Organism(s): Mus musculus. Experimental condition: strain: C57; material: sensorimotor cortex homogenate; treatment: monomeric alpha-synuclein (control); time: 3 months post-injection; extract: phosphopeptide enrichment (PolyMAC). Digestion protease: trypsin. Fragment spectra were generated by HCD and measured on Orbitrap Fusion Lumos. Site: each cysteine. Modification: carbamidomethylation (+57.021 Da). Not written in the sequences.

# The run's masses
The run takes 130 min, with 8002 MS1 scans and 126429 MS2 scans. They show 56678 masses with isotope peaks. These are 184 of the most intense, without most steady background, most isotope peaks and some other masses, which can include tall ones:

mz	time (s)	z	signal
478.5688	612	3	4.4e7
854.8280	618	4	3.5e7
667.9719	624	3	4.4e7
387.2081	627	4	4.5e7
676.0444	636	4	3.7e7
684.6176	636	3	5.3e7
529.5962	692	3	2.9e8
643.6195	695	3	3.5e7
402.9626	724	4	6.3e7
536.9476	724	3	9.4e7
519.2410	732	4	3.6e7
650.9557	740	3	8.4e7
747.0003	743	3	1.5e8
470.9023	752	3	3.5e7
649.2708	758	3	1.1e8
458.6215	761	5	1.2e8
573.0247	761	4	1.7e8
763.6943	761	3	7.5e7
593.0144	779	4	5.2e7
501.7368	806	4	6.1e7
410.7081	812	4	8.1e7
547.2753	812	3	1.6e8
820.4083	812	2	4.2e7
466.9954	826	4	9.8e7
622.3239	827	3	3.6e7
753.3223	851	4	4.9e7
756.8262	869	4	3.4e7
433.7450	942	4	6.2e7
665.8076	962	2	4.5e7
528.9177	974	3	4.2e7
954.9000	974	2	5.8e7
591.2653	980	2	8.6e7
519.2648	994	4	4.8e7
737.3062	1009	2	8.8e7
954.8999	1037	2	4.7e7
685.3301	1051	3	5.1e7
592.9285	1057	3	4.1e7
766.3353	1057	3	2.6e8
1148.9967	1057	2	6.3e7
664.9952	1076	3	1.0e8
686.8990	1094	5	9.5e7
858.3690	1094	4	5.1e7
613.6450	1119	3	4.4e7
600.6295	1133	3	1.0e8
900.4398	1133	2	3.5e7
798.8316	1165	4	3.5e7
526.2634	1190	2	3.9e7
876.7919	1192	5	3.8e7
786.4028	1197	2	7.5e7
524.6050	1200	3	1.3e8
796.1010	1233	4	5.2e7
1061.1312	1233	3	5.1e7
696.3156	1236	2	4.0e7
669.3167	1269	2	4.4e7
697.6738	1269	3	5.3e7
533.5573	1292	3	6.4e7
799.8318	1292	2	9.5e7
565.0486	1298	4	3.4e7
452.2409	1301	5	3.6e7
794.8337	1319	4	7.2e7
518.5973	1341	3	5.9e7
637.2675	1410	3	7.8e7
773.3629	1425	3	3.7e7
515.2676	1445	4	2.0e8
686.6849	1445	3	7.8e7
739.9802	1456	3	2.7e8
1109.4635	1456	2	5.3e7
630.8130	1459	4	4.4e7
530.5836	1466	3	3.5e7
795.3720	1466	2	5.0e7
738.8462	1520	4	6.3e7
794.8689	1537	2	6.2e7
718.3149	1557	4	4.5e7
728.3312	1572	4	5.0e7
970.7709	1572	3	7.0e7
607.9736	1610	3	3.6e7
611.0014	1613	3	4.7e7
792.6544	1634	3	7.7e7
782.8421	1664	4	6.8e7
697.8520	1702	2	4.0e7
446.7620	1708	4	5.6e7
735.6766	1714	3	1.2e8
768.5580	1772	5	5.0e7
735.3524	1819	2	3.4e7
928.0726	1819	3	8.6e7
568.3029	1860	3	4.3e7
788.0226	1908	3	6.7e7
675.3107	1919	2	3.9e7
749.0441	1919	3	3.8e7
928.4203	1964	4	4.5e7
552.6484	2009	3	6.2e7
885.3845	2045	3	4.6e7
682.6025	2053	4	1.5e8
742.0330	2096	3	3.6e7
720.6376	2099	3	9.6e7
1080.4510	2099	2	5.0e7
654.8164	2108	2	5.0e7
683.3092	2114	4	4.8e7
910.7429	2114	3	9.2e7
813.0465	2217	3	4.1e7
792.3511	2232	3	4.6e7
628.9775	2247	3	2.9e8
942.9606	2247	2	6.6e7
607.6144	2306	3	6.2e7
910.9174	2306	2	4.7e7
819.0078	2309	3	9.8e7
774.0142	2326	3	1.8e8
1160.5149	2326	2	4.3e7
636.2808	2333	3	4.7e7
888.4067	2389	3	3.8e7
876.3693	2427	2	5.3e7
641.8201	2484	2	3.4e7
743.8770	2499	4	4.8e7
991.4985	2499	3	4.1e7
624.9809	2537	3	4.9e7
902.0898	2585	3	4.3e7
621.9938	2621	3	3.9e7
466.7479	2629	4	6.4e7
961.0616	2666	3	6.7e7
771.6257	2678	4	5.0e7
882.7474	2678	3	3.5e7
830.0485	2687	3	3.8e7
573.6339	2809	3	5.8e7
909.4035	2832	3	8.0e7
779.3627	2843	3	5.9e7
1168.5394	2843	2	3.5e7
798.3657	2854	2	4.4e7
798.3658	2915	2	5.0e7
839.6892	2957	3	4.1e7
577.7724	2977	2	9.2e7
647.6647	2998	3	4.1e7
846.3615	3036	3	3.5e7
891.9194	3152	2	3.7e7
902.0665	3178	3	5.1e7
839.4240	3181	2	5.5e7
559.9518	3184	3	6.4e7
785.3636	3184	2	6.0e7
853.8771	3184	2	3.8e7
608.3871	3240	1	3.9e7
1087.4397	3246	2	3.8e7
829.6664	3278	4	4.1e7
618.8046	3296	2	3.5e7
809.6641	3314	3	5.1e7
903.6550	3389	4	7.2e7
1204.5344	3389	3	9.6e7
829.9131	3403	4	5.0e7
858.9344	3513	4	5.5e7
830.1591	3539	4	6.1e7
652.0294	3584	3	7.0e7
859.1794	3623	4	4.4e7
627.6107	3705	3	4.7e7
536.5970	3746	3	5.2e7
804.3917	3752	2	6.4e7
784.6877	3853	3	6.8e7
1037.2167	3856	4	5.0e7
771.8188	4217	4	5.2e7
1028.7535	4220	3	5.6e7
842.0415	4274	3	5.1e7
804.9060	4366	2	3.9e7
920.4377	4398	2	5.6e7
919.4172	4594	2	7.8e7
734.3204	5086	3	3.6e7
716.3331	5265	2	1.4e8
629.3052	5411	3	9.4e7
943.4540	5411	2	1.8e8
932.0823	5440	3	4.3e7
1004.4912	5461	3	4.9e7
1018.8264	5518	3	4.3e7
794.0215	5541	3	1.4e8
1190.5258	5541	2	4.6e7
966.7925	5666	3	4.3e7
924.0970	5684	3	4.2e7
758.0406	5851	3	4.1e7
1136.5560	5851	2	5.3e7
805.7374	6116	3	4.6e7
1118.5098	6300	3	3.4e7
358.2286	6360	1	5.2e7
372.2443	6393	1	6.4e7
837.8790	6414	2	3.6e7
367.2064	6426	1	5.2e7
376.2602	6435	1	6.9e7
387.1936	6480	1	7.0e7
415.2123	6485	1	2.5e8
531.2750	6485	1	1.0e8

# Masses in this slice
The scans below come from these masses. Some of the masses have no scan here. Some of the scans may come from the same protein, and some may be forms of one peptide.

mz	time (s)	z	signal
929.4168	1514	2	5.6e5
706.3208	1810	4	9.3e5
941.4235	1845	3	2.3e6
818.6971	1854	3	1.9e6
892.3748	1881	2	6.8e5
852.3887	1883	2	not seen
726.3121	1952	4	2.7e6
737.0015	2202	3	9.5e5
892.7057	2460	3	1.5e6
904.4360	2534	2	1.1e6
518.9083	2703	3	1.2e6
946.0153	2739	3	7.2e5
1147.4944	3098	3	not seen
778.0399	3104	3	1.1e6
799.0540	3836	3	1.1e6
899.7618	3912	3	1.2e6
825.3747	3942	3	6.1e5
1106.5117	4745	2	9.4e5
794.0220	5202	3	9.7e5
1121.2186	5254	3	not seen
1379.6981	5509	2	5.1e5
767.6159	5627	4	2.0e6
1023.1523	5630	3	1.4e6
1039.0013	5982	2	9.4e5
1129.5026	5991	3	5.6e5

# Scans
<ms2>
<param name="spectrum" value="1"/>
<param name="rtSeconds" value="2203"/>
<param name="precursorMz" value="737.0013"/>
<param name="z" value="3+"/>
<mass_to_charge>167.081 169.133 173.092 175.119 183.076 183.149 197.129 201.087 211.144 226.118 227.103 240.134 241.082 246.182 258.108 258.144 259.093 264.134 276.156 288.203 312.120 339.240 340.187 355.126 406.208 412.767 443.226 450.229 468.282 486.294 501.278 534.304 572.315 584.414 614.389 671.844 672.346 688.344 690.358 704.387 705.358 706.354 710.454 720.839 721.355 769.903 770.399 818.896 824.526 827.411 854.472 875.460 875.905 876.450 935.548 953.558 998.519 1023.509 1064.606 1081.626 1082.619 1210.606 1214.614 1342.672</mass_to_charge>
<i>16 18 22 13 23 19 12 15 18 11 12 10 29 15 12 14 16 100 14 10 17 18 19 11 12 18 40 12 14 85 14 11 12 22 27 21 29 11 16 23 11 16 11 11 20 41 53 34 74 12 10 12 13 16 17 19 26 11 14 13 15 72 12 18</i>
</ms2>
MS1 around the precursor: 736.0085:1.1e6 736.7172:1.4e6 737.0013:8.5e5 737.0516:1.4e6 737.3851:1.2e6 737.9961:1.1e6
Annotated peaks:
173.092,a2
183.076,b2-18
201.087,b2
246.182,y2
312.120,b3-18
339.240,PLK internal
584.414,y5
671.844,y13-98(2+)
672.346,y13-98(2+) M+1
710.454,y7-98
720.839,y13(2+)
769.903,y15-98(2+)
770.399,y15-98(2+) M+1
818.896,y15(2+)
875.905,y16(2+)
1023.509,y9
1214.614,y11-98
1342.672,y13-98
Candidates: {"EAEENPVGACESQGS(+79.97)PLKVK": "80%", "EAEENPVGACES(+79.97)QGSPLKVK": "5%"}

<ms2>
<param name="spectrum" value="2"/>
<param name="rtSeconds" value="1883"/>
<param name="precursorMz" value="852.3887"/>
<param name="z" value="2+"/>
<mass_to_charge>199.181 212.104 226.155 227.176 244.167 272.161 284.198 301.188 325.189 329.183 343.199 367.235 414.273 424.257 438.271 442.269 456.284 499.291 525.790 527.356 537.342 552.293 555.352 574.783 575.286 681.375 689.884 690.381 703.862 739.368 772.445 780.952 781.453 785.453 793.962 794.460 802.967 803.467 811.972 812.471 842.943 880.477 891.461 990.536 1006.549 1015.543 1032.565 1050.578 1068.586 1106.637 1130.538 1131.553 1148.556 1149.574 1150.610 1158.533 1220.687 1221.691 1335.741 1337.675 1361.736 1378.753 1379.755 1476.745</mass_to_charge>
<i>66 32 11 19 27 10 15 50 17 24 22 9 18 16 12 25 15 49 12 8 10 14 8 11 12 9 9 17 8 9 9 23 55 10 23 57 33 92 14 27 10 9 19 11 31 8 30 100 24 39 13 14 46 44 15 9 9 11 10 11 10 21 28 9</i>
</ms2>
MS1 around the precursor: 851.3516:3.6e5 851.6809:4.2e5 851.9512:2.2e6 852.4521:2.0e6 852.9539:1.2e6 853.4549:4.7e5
Annotated peaks:
703.862,y14-98(2+)
891.461,y9
990.536,y10
1337.675,y13
Candidates: {"AQS(+79.97)PSYVTSTGVSPSR": "80%", "AQSPS(+79.97)YVTSTGVSPSR": "10%"}

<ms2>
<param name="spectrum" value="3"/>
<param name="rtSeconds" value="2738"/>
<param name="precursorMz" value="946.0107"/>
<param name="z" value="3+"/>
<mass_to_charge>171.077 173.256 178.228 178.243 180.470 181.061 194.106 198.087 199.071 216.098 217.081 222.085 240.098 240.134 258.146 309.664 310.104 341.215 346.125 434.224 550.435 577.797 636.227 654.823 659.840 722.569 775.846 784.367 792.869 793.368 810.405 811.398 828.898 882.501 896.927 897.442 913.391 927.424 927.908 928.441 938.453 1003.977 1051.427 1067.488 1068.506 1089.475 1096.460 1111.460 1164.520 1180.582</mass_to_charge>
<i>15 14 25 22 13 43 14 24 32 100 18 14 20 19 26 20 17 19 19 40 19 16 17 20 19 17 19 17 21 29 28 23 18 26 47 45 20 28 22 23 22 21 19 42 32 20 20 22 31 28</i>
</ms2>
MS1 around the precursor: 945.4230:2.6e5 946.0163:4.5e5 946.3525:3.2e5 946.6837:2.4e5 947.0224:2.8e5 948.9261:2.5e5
Annotated peaks:
198.087,b2-18
199.071,b2-17
216.098,b2
258.146,y2-18
434.224,y4
793.368,y7-17
810.405,y7
938.453,y8
1067.488,y9
1180.582,y10
Candidates: {"SQS(+79.97)EEQS(+79.97)EAS(+79.97)SEHLEQFTQSAEK": "20%", "SQS(+79.97)EEQS(+79.97)EASS(+79.97)EHLEQFTQSAEK": "20%", "SQSEEQS(+79.97)EAS(+79.97)S(+79.97)EHLEQFTQSAEK": "20%", "SQS(+79.97)EEQSEAS(+79.97)S(+79.97)EHLEQFTQSAEK": "15%"}

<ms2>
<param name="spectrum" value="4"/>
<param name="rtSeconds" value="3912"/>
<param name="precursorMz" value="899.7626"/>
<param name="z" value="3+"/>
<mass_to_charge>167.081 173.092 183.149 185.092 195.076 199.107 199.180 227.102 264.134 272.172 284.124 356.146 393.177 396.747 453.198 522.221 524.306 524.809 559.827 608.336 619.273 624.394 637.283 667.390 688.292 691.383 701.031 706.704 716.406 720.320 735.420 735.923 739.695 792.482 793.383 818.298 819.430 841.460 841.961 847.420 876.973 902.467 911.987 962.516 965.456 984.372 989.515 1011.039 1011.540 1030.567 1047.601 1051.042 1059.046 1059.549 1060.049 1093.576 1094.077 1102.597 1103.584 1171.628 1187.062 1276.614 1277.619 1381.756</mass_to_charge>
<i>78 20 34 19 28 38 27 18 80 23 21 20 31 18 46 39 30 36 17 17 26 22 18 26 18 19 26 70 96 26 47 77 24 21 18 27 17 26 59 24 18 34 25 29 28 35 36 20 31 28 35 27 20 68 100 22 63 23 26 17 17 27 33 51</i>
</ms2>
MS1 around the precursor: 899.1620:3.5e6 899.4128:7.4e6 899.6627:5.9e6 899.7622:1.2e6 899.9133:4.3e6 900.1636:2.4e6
Annotated peaks:
199.180,a2
793.383,y6
1276.614,y11
1277.619,y11 M+1
Candidates: {"LINSELGS(+79.97)PSRADPLSADYQPETR with an M+1 precursor": "30%", "LINS(+79.97)ELGSPSRADPLSADYQPETR with an M+1 precursor": "10%", "LINSELGSPS(+79.97)RADPLSADYQPETR with an M+1 precursor": "10%"}

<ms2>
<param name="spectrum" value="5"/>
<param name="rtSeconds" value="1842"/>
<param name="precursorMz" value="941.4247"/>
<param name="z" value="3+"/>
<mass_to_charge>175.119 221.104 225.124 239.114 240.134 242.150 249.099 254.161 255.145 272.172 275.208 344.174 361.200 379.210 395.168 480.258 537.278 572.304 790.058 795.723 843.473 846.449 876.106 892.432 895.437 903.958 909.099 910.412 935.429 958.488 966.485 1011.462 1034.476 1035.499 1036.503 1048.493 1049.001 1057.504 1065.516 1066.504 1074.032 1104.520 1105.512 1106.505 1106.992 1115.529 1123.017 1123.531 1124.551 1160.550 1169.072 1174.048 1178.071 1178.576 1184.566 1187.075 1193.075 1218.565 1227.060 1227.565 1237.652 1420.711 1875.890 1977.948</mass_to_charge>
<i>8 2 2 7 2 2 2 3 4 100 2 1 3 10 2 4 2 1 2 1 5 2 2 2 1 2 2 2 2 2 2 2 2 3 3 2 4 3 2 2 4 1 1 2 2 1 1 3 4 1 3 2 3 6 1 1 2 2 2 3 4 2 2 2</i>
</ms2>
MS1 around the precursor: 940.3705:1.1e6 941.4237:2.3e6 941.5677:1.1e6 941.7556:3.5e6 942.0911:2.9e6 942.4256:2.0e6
Annotated peaks:
175.119,y1
221.104,HT-18 internal
225.124,b2-17
239.114,HT internal
242.150,b2
254.161,y2-18
255.145,y2-17
272.172,y2
361.200,b3-18
379.210,b3
480.258,b4
537.278,b5
843.473,y7
895.437,y16-98(2+)
935.429,b9
958.488,y8
1105.512,b21-98(2+)
1123.017,y21-98(2+)
1227.060,b23-98(2+)
1227.565,b23-98(2+) M+1
1237.652,y11-98
Candidates: {"LQHTGPADDGATRS(+79.97)PS(+79.97)IDSIQKDPR": "75%", "LQHTGPADDGAT(+79.97)RSPS(+79.97)IDSIQKDPR": "10%", "LQHTGPADDGAT(+79.97)RS(+79.97)PSIDSIQKDPR": "5%"}

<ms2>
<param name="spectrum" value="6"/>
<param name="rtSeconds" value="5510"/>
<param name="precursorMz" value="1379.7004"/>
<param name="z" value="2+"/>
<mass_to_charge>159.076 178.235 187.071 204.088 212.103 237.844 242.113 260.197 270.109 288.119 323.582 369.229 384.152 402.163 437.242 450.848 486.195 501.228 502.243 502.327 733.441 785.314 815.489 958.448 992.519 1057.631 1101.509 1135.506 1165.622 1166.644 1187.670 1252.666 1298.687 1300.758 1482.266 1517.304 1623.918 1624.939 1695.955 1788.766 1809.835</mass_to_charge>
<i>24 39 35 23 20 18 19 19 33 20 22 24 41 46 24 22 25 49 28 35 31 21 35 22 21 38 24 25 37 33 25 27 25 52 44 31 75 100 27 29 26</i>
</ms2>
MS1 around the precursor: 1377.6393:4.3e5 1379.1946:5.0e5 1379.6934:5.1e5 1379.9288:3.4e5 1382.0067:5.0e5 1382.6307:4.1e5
Annotated peaks:
159.076,a2
187.071,b2
212.103,PN internal
260.197,y2
270.109,b3-18
288.119,b3
384.152,b4-18
402.163,b4
501.228,b5
502.327,y4
815.489,y7
1187.670,y10
1300.758,y11
1624.939,y14
1695.955,y15
Candidates: {"DATNVGDEGGFAPNILEN(+0.98)KEALELLK": "30%", "DATNVGDEGGFAPN(+0.98)ILENKEALELLK": "15%"}

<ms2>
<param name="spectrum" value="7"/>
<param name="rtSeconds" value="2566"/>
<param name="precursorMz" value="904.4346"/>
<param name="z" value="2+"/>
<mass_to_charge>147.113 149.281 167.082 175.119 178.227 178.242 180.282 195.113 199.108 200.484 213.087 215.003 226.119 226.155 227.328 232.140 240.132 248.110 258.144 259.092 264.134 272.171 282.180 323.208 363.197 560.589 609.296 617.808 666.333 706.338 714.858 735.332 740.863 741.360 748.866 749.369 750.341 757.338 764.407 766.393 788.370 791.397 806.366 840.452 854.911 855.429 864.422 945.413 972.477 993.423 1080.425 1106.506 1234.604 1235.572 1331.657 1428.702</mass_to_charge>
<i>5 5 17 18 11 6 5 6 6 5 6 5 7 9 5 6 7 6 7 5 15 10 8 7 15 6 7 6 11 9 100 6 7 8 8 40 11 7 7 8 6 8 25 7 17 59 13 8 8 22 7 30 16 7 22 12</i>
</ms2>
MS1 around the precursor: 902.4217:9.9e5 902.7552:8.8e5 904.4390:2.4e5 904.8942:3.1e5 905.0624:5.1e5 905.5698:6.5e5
Annotated peaks:
175.119,y1
195.113,PP internal
226.155,PK internal
282.180,b3-98
323.208,PPK internal
363.197,y3
609.296,y11-17(2+)
617.808,y11(2+)
666.333,y12(2+)
706.338,y13-17(2+)
714.858,y13(2+)
749.369,y14-98(2+)
750.341,y7
854.911,y15(2+)
993.423,y9
1106.506,y10
1234.604,y11
1331.657,y12
1428.702,y13
Candidates: {"VLS(+79.97)PPKLNEANSDTSR": "99%"}

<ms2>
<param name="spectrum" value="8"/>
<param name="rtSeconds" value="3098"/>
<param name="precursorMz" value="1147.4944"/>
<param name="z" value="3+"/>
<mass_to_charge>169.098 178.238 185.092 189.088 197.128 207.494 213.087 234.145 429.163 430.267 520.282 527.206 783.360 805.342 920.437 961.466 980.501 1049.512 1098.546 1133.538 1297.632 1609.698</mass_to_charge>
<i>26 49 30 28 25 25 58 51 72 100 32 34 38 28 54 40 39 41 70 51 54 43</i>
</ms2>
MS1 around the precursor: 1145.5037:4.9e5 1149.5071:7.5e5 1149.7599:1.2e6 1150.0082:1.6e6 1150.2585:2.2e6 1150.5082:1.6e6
Annotated peaks:
189.088,b2
234.145,y2
429.163,PDTD internal
430.267,y4
920.437,y17(2+)
1297.632,y12
Candidates: {"TSPDTDSEMLIDQS(+79.97)PSDDKGHTEENLSPVSK with an M+1 precursor": "40%", "TSPDTDS(+79.97)EMLIDQSPSDDKGHTEENLSPVSK with an M+1 precursor": "5%"}

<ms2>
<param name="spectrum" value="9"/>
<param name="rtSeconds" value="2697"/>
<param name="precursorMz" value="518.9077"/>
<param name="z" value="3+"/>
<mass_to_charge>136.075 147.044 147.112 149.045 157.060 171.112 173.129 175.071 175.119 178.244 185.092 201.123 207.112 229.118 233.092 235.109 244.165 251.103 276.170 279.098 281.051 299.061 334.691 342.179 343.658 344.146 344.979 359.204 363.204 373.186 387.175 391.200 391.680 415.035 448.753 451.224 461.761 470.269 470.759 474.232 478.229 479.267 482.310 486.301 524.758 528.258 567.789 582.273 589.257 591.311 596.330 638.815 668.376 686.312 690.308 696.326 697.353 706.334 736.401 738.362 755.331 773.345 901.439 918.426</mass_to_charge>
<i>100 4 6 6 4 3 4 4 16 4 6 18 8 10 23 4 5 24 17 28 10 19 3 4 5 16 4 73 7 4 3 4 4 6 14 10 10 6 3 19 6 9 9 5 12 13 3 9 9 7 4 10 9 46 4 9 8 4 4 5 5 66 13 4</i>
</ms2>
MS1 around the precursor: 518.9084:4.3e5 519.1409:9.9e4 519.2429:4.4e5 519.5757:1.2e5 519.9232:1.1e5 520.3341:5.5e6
Annotated peaks:
136.075,Imm-Y
175.119,y1
185.092,SP internal
201.123,DL-28 internal
229.118,DL internal
251.103,a2
276.170,FK internal
279.098,b2
342.179,y3-17
343.658,y6(2+)
344.146,DLD internal
359.204,y3
363.204,FKS internal
387.175,y7(2+)
391.200,DFK internal
451.224,y8(2+)
474.232,y4
478.229,DFKS internal
524.758,y9(2+)
582.273,y10(2+)
589.257,y5
638.815,y11(2+)
686.312,y6
696.326,y12(2+)
755.331,y7-18
773.345,y7
901.439,y8
Candidates: {"YDLDFKSPDDPSR": "99%"}

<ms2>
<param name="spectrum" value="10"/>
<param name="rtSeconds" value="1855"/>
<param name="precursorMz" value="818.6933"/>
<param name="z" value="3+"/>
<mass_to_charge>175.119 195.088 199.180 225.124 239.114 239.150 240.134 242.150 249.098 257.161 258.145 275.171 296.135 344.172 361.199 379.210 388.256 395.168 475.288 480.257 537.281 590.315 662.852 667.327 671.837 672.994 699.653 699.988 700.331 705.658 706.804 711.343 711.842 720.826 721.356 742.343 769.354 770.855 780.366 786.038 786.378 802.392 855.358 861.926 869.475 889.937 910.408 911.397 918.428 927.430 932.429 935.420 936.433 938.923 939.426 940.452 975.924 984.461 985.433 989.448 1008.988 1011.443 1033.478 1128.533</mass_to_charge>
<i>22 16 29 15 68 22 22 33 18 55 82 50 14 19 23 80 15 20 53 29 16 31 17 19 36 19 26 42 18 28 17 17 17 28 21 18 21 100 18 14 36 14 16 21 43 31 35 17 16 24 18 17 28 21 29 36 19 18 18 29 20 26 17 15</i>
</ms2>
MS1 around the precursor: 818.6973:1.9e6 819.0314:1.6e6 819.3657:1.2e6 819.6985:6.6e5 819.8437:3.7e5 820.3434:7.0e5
Annotated peaks:
225.124,b2-17
242.150,b2
257.161,y2-18
258.145,y2-17
275.171,y2
296.135,HTG internal
361.199,b3-18
379.210,b3
388.256,y3
475.288,y4
480.257,b4
537.281,b5
590.315,y5
711.343,y13-98(2+)
711.842,y13-98(2+) M+1
786.038,prec-98(3+)
786.378,prec-98(3+) M+1
802.392,b8-18
869.475,y8-98
910.408,y17-98(2+)
935.420,b9
938.923,y18-98(2+)
939.426,y18-98(2+) M+1
989.448,y19-98(2+)
Candidates: {"LQHTGPADDGATRS(+79.97)PS(+79.97)IDSIQK": "75%", "LQHTGPADDGAT(+79.97)RSPS(+79.97)IDSIQK": "10%", "LQHTGPADDGAT(+79.97)RS(+79.97)PSIDSIQK": "5%"}

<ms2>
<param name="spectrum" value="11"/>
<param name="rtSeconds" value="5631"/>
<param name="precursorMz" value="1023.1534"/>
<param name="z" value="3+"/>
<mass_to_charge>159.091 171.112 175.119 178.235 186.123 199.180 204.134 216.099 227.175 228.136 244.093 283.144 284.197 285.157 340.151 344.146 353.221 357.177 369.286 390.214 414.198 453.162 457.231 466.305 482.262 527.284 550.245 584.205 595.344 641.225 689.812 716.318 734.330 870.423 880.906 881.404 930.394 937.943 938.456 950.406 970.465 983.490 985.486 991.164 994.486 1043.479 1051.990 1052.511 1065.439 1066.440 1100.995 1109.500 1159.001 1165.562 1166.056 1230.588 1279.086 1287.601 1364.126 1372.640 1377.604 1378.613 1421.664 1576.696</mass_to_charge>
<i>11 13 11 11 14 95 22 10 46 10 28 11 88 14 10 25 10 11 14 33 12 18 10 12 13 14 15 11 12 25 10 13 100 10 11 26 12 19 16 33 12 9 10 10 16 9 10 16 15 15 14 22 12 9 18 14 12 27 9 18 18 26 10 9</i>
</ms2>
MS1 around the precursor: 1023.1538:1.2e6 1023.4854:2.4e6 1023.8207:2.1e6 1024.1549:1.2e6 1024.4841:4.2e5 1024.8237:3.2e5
Annotated peaks:
159.091,Imm-W
171.112,LG internal
186.123,y2-18
199.180,a2
204.134,y2
216.099,NE-28 internal
227.175,b2
228.136,LN internal
244.093,NE internal
284.197,b3
285.157,GLN internal
344.146,LDD internal
357.177,LNE internal
390.214,y3
414.198,GLNE internal
457.231,LDDL internal
550.245,y4
716.318,y6-18
734.330,y6
880.906,y16-98(2+)
950.406,y8
1065.439,y9
1066.440,y9 M+1
1165.562,y21-98(2+)
1166.056,y21-98(2+) M+1
1377.604,y12
1378.613,y12 M+1
Candidates: {"LLGLNELDDLLGKES(+79.97)PSKDSEPSCWGK": "98%"}

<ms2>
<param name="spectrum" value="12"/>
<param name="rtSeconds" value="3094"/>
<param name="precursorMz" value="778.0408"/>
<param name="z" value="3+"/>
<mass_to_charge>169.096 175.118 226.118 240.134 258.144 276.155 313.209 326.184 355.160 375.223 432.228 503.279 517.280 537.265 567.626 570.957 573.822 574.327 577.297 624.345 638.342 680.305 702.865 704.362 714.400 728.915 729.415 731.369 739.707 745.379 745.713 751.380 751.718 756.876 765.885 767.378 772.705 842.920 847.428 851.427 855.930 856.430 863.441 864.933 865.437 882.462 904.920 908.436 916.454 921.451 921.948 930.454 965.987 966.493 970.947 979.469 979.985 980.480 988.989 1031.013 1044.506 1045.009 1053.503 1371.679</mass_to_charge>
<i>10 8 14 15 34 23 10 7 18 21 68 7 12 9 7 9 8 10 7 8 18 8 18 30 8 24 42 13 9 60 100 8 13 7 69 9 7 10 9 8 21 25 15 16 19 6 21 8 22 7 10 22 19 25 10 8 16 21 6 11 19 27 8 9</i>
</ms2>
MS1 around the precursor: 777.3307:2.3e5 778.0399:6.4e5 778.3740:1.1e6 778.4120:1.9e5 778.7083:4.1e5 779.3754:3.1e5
Annotated peaks:
258.144,y2-18
276.155,y2
313.209,b2
326.184,b6(2+)
375.223,y3
432.228,b8(2+)
517.280,b10(2+)
573.822,b11(2+)
574.327,b11(2+) M+1
638.342,b12(2+)
702.865,b13(2+)
704.362,y6
731.369,b14(2+)
745.379,prec-98(3+)
745.713,prec-98(3+) M+1
765.885,b15-98(2+)
863.441,b8
864.933,b17-98(2+)
865.437,b17-98(2+) M+1
904.920,b17-18(2+)
930.454,b18-98(2+)
979.985,b19-98(2+)
980.480,b19-98(2+) M+1
1044.506,b20-98(2+)
1045.009,b20-98(2+) M+1
1371.679,y13-98
Candidates: {"RRPGPSPDGLLEEGS(+79.97)PTMVEK": "99%"}

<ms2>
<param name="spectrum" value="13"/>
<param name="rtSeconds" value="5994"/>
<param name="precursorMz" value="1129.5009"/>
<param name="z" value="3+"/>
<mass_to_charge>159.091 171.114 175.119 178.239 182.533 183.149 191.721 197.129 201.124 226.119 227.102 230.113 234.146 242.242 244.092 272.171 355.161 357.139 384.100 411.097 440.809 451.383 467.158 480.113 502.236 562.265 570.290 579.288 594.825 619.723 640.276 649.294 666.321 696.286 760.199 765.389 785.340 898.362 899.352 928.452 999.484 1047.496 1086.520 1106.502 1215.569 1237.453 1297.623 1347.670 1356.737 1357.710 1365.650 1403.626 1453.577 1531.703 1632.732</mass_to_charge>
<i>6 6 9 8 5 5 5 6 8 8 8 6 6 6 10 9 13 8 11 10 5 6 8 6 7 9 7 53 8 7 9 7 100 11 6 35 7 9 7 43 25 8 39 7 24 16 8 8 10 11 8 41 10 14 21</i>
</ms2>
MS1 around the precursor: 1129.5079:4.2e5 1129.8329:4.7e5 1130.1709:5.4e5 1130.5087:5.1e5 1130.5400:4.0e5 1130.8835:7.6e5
Annotated peaks:
175.119,y1
201.124,SL internal
227.102,PE internal
230.113,TQ internal
355.161,PEQ internal
384.100,b3
562.265,y5-17
579.288,y5
640.276,b6-98
649.294,y6-17
666.321,y6
765.389,y7
898.362,b8-98
928.452,y8
999.484,y9
1086.520,y10
1215.569,y11
1237.453,b11-18
1403.626,y13
1632.732,y15
Candidates: {"AMT(+79.97)PEQEETASLLSSVTQGMESAYVSPSGYR": "85%"}

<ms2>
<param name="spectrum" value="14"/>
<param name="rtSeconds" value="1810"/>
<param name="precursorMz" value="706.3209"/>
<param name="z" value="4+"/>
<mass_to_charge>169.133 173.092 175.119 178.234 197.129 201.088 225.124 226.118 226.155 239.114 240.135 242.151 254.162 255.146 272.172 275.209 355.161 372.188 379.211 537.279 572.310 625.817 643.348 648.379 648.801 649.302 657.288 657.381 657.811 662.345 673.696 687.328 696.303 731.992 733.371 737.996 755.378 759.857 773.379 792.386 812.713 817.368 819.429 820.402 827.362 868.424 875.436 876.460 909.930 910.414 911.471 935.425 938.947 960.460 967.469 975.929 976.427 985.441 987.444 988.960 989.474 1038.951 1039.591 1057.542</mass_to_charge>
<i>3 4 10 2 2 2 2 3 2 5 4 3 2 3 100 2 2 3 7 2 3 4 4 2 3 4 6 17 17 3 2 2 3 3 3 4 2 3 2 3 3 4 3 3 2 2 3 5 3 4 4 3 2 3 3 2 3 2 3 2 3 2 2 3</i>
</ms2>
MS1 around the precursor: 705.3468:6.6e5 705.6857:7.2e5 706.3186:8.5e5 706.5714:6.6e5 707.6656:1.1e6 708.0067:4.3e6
Annotated peaks:
173.092,AT internal
175.119,y1
225.124,b2-17
226.118,GPA internal
239.114,HT internal
242.151,b2
254.162,y2-18
255.146,y2-17
272.172,y2
372.188,QKD internal
379.211,b3
537.279,b5
643.348,y5
820.402,b8
827.362,b16-98(2+)
935.425,b9
Candidates: {"LQHTGPADDGATRS(+79.97)PS(+79.97)IDSIQKDPR": "40%", "LQHTGPADDGAT(+79.97)RS(+79.97)PSIDSIQKDPR": "20%", "LQHTGPADDGATRS(+79.97)PSIDS(+79.97)IQKDPR": "15%", "LQHTGPADDGAT(+79.97)RSPS(+79.97)IDSIQKDPR": "5%"}

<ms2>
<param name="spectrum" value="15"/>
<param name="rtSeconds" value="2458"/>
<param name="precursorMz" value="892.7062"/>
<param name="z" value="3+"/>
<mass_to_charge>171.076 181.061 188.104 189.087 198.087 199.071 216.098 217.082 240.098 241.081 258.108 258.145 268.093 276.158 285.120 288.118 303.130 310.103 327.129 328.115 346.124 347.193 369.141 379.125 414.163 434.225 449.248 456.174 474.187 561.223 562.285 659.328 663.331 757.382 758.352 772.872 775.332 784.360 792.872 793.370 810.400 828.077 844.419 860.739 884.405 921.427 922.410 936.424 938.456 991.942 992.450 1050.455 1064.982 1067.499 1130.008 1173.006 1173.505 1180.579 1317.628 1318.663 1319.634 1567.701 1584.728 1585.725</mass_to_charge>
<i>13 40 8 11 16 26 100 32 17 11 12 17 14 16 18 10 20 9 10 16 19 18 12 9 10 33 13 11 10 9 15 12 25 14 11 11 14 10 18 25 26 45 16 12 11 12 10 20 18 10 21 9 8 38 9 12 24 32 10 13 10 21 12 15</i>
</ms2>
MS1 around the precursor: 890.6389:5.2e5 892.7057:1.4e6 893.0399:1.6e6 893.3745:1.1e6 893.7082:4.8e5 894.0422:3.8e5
Annotated peaks:
188.104,a2
189.087,SE-28 internal
198.087,b2-18
199.071,b2-17
216.098,b2
217.082,SE internal
240.098,EQ-18 internal
258.108,EQ internal
258.145,y2-18
276.158,y2
285.120,b3-18
288.118,SEA internal
303.130,b3
328.115,SEE-18 internal
346.124,SEE internal
347.193,y3
414.163,b4-18
434.225,y4
474.187,QSEE internal
561.223,b5
562.285,y5
659.328,y11(2+)
663.331,y6
758.352,y13-98(2+)
793.370,y7-17
810.400,y7
921.427,y8-17
938.456,y8
1067.499,y9
1180.579,y10
1317.628,y11
Candidates: {"SQSEEQSEASS(+79.97)EHLEQFTQSAEK": "65%", "SQSEEQSEAS(+79.97)SEHLEQFTQSAEK": "20%", "SQSEEQS(+79.97)EASSEHLEQFTQSAEK": "15%"}

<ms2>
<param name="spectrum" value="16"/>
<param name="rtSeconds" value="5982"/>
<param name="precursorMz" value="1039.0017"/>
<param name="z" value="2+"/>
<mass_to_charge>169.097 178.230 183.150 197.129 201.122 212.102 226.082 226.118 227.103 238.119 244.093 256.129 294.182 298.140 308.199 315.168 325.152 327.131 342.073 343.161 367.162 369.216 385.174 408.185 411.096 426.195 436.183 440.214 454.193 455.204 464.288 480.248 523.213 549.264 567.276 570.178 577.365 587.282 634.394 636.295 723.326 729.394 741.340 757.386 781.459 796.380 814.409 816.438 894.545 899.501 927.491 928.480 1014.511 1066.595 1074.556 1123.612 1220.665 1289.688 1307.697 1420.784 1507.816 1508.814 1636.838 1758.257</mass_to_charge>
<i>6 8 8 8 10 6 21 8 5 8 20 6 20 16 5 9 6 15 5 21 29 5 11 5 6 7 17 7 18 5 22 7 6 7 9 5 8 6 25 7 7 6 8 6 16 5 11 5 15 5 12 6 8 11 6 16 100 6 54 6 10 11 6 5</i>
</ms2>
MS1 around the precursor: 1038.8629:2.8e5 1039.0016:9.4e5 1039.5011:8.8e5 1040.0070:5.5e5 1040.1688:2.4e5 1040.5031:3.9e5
Annotated peaks:
201.122,SL internal
212.102,PGG internal
244.093,b3-98
294.182,y2
327.131,PGGD internal
342.073,b3
343.161,b4-98
440.214,PGGDL internal
464.288,y4
570.178,b5
577.365,y5
587.282,PGGDLF internal
634.394,y6
781.459,y7
894.545,y8
1066.595,y10
1123.612,y11
1220.665,y12
1289.688,y13-18
1307.697,y13
1420.784,y14
1507.816,y15
1508.814,y15 M+1
1636.838,y16
Candidates: {"SSS(+79.97)VESLSPGGDLFGLGIFK": "45%", "S(+79.97)SSVESLSPGGDLFGLGIFK": "25%", "SS(+79.97)SVESLSPGGDLFGLGIFK": "25%"}

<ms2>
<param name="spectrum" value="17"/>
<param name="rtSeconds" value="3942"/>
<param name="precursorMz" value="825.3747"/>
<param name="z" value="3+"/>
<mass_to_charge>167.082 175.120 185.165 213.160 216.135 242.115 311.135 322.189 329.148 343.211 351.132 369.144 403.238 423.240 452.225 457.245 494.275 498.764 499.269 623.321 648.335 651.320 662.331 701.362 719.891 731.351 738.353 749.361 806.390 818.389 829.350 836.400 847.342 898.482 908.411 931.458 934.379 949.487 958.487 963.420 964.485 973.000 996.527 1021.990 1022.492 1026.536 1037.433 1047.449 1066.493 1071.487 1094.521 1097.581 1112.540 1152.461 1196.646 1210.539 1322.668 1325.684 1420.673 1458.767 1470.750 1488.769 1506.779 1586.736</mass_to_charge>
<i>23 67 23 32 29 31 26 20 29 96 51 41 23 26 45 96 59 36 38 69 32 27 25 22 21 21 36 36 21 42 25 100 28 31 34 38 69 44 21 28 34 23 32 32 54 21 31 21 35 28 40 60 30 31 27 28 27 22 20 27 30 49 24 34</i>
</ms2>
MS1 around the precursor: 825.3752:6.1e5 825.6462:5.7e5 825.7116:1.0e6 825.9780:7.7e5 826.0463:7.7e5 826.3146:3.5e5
Annotated peaks:
175.120,y1
343.211,y3
499.269,y5-98
662.331,y6-98
749.361,y7-98
836.400,y8-98
847.342,y7
934.379,y8
949.487,y9-98
1021.990,y19-98(2+)
1022.492,y19-98(2+) M+1
1037.433,b10-17
1047.449,y9
1112.540,y10-98
1210.539,y10
1322.668,y12-98
1420.673,y12
1506.779,y14-98
1586.736,y14-18
Candidates: {"GLYPGS(+79.97)SKPSPIYISSYSS(+79.97)PAR": "40%", "GLYPGSS(+79.97)KPSPIYISSYSS(+79.97)PAR": "35%", "GLYPGS(+79.97)SKPSPIYISSYS(+79.97)SPAR": "10%", "GLYPGSS(+79.97)KPSPIYISSYS(+79.97)SPAR": "5%"}
Likely co-fragmented peptide: LVLEVAQHLGESTVR/2 at m/z 825.97, with b2 213.160, y6 648.335, y8 898.482, y9 1026.536, y10 1097.581, y11 1196.646, y12 1325.684

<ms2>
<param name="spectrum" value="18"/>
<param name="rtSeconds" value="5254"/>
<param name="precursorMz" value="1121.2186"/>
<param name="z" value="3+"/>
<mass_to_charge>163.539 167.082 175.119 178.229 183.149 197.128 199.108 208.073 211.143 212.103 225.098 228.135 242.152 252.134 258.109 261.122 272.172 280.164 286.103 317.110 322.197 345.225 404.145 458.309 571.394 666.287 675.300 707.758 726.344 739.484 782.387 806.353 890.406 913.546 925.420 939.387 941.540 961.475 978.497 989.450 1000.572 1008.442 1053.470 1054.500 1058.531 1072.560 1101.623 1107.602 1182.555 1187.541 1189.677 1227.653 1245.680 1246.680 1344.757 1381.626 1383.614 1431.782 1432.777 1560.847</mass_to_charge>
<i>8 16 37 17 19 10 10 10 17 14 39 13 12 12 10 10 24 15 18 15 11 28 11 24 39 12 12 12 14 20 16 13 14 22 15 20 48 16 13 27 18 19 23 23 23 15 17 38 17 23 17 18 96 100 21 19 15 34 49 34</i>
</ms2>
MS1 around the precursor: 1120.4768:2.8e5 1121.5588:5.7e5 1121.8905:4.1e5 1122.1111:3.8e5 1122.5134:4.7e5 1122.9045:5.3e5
Annotated peaks:
175.119,y1
225.098,b2
345.225,y3
458.309,y4
571.394,y5
739.484,y7
913.546,y9
1000.572,y10
1101.623,y11
1245.680,y13
1246.680,y13 M+1
1344.757,y14
1381.626,b13-98
1431.782,y15
1432.777,y15 M+1
Candidates: {"SHPSLSTTNQQMS(+79.97)PIIQSVGSTSSSPALLGIR": "30%", "SHPSLS(+79.97)TTNQQMSPIIQSVGSTSSSPALLGIR": "20%", "SHPS(+79.97)LSTTNQQMSPIIQSVGSTSSSPALLGIR": "20%", "SHPSLST(+79.97)TNQQMSPIIQSVGSTSSSPALLGIR": "10%"}

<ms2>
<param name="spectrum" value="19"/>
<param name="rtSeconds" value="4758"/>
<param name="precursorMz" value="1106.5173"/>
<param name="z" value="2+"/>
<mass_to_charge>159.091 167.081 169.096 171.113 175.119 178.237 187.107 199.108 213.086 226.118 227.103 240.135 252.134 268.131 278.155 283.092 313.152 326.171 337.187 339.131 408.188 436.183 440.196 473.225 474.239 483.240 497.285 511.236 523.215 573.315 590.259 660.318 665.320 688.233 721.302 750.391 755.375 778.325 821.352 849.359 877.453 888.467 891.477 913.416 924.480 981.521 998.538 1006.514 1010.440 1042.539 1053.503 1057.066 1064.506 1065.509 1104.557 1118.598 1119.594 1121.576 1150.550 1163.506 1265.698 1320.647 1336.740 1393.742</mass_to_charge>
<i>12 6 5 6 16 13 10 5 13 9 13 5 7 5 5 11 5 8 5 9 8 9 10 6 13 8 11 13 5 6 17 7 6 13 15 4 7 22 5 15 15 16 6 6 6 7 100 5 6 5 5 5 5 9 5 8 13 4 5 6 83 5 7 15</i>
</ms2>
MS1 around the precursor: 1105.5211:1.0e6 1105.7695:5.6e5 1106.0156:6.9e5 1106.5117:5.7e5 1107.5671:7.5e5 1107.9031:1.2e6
Annotated peaks:
169.096,AP internal
171.113,GI internal
175.119,y1
226.118,GAP internal
252.134,PPG internal
313.152,PGAS internal
339.131,b4-98
436.183,b5-98
440.196,PPGMG internal
474.239,y6
511.236,PPGMGA internal
573.315,y7
590.259,b7-98
688.233,b7
721.302,b8-98
778.325,b9-98
849.359,b10-98
888.467,y21(2+)
981.521,y12-17
998.538,y12
1265.698,y15
1336.740,y16
1393.742,y17
Candidates: {"(-17.03)-QSGT(+79.97)PPGMGAPGIPGASIVGGAGGR": "80%", "(-17.03)-QS(+79.97)GTPPGMGAPGIPGASIVGGAGGR": "10%"}

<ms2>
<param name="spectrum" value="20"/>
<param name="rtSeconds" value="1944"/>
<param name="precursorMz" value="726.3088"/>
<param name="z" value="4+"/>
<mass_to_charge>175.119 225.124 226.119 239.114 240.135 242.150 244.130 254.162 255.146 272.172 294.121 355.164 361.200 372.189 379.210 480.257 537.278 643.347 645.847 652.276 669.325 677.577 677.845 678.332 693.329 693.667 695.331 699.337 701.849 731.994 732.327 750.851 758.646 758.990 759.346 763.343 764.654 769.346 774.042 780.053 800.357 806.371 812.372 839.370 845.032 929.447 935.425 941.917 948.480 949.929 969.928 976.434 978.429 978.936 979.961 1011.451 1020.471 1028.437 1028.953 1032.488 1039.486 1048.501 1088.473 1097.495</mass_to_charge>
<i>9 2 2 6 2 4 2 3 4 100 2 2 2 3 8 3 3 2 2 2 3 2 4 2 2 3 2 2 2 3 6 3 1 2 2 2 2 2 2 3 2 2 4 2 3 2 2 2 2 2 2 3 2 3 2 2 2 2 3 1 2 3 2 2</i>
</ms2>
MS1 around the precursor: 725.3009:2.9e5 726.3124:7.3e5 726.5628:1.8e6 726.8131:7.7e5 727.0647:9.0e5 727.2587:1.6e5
Annotated peaks:
175.119,y1
225.124,b2-17
226.119,GPA internal
239.114,HT internal
242.150,b2
244.130,KD internal
254.162,y2-18
255.146,y2-17
272.172,y2
361.200,b3-18
372.189,QKD internal
379.210,b3
480.257,b4
537.278,b5
643.347,y5
695.331,b14-98(2+)
935.425,b9
Candidates: {"LQHTGPADDGATRS(+79.97)PS(+79.97)IDS(+79.97)IQKDPR": "55%", "LQHTGPADDGAT(+79.97)RS(+79.97)PSIDS(+79.97)IQKDPR": "10%", "LQHTGPADDGAT(+79.97)RS(+79.97)PS(+79.97)IDSIQKDPR": "10%", "LQHTGPADDGAT(+79.97)RSPS(+79.97)IDS(+79.97)IQKDPR": "10%"}

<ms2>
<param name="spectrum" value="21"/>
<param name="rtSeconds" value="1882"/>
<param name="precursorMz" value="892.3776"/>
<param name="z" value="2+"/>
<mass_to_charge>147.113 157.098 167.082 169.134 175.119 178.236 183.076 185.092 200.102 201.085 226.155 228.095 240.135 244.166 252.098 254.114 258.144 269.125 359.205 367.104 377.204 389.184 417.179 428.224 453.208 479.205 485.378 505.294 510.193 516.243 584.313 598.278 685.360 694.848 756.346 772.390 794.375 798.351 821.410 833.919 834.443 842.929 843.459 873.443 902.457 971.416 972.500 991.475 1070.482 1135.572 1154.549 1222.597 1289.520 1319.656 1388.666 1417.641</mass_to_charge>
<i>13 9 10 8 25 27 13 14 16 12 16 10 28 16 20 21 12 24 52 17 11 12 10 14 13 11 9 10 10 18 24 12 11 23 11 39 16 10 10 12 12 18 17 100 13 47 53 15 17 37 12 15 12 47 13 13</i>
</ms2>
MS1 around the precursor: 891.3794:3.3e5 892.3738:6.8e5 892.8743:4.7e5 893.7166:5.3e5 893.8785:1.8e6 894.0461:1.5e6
Annotated peaks:
157.098,GV internal
167.082,PS-18 internal
175.119,y1
183.076,b2-17
185.092,PS internal
200.102,b2
240.135,TGV-18 internal
258.144,TGV internal
269.125,b3-98
359.205,y3
367.104,b3
428.224,y4-98
453.208,b5-98
584.313,y6-98
685.360,y7-98
772.390,y8-98
873.443,y9-98
971.416,y9
972.500,y10-98
1070.482,y10
1135.572,y11-98
1222.597,y12-98
1319.656,y13-98
1417.641,y13
Candidates: {"AQS(+79.97)PSYVTSTGVS(+79.97)PSR": "90%"}

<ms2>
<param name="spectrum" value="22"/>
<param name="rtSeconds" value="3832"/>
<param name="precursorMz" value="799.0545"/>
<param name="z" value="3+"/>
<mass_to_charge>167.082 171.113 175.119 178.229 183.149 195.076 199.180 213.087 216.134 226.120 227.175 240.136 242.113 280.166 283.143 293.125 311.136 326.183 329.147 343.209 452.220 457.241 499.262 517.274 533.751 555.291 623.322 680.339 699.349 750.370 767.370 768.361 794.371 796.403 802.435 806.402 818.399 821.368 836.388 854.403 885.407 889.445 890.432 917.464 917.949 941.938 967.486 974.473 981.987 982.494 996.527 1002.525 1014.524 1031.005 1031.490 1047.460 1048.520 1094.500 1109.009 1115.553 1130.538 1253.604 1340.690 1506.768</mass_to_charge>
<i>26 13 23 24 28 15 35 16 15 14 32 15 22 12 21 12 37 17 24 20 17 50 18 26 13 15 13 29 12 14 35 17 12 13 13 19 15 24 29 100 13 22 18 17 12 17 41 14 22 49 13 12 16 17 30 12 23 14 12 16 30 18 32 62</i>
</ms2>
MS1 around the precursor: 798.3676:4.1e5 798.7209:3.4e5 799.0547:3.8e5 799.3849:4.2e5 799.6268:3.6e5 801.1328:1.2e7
Annotated peaks:
171.113,b2
175.119,y1
242.113,PGS internal
326.183,y3-17
329.147,PGSS internal
343.209,y3
457.241,PGSSK internal
499.262,y5-18
517.274,y5
680.339,y6
767.370,y7
836.388,y8-18
854.403,y8
967.486,y9
1130.538,y10
1340.690,y12
1506.768,y14-98
Candidates: {"GLYPGSSKPS(+79.97)PIYISSYSSPAR with an M+1 precursor": "90%"}

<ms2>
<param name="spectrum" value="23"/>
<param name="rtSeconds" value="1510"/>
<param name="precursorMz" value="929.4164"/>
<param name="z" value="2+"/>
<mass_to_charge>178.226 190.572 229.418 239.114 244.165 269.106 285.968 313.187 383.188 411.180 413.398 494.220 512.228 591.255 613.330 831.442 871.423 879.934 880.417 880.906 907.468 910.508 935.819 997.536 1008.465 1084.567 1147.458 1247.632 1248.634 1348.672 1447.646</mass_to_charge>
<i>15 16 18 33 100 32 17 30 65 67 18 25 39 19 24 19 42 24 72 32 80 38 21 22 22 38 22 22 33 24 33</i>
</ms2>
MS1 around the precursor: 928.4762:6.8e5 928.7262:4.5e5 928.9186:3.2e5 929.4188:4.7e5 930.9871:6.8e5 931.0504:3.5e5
Annotated peaks:
239.114,HT internal
244.165,y2
269.106,MH internal
313.187,y3-98
383.188,a4
411.180,b4
494.220,b5-18
512.228,b5
613.330,y6-98
879.934,prec-98(2+)
910.508,y9-98
997.536,y10-98
1008.465,y9
1084.567,y11-98
1247.632,y12-98
1248.634,y12-98 M+1
1348.672,y13-98
Candidates: {"AAMHTYSSPTVATQS(+79.97)PK with an M+1 precursor": "95%"}

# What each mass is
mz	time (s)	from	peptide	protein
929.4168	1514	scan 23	AAMHTYSSPTVATQS(+79.97)PK with an M+1 precursor	Ddx20
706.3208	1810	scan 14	LQHTGPADDGATRS(+79.97)PS(+79.97)IDSIQKDPR (only a guess)	Pkp4, if the peptide is right
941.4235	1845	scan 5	LQHTGPADDGATRS(+79.97)PS(+79.97)IDSIQKDPR (site uncertain)	Pkp4
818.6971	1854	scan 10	LQHTGPADDGATRS(+79.97)PS(+79.97)IDSIQK (site uncertain)	Pkp4
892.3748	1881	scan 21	AQS(+79.97)PSYVTSTGVS(+79.97)PSR	Pkp4
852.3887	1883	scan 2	AQS(+79.97)PSYVTSTGVSPSR (site uncertain)	Pkp4
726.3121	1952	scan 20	LQHTGPADDGATRS(+79.97)PS(+79.97)IDS(+79.97)IQKDPR (site uncertain)	Pkp4
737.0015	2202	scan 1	EAEENPVGACESQGS(+79.97)PLKVK (site uncertain)	Sh3pxd2a
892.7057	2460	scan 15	SQSEEQSEASS(+79.97)EHLEQFTQSAEK (site uncertain)	Fam169a
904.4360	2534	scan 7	VLS(+79.97)PPKLNEANSDTSR	Ranbp3
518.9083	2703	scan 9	YDLDFKSPDDPSR	Eno1
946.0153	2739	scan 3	SQS(+79.97)EEQS(+79.97)EAS(+79.97)SEHLEQFTQSAEK (only a guess)	Fam169a, if the peptide is right
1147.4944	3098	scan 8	TSPDTDSEMLIDQS(+79.97)PSDDKGHTEENLSPVSK with an M+1 precursor (only a guess)	Fam169a, if the peptide is right
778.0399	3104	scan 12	RRPGPSPDGLLEEGS(+79.97)PTMVEK	Ano8
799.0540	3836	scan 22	GLYPGSSKPS(+79.97)PIYISSYSSPAR with an M+1 precursor	Pkp4
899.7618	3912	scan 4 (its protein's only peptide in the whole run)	LINSELGS(+79.97)PSRADPLSADYQPETR with an M+1 precursor (only a guess)	Hgsnat, if the peptide is right (rests on one peptide)
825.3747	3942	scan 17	GLYPGS(+79.97)SKPSPIYISSYSS(+79.97)PAR (site uncertain)	Pkp4
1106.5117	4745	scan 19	(-17.03)-QSGT(+79.97)PPGMGAPGIPGASIVGGAGGR (site uncertain)	Relch
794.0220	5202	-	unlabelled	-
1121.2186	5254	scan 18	SHPSLSTTNQQMS(+79.97)PIIQSVGSTSSSPALLGIR (only a guess)	Pkp4, if the peptide is right
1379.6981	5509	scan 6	DATNVGDEGGFAPNILEN(+0.98)KEALELLK (only a guess)	Eno1, if the peptide is right
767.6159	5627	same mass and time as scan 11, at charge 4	LLGLNELDDLLGKES(+79.97)PSKDSEPSCWGK	Pkp4
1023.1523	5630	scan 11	LLGLNELDDLLGKES(+79.97)PSKDSEPSCWGK	Pkp4
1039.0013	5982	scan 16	SSS(+79.97)VESLSPGGDLFGLGIFK (site uncertain)	Akap6
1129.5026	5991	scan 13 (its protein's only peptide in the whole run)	AMT(+79.97)PEQEETASLLSSVTQGMESAYVSPSGYR	Rabep1 (rests on one peptide)

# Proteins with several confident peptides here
- Scans 2, 5, 10, 11, 17, 20, 21 and 22: 5 peptides of Plakophilin-4 (Pkp4, Q68FH0). These scans cover residues 218-233, 496-520, 761-787 and 1081-1102 of its 1190 residues. Scans 14 and 18 may belong here too.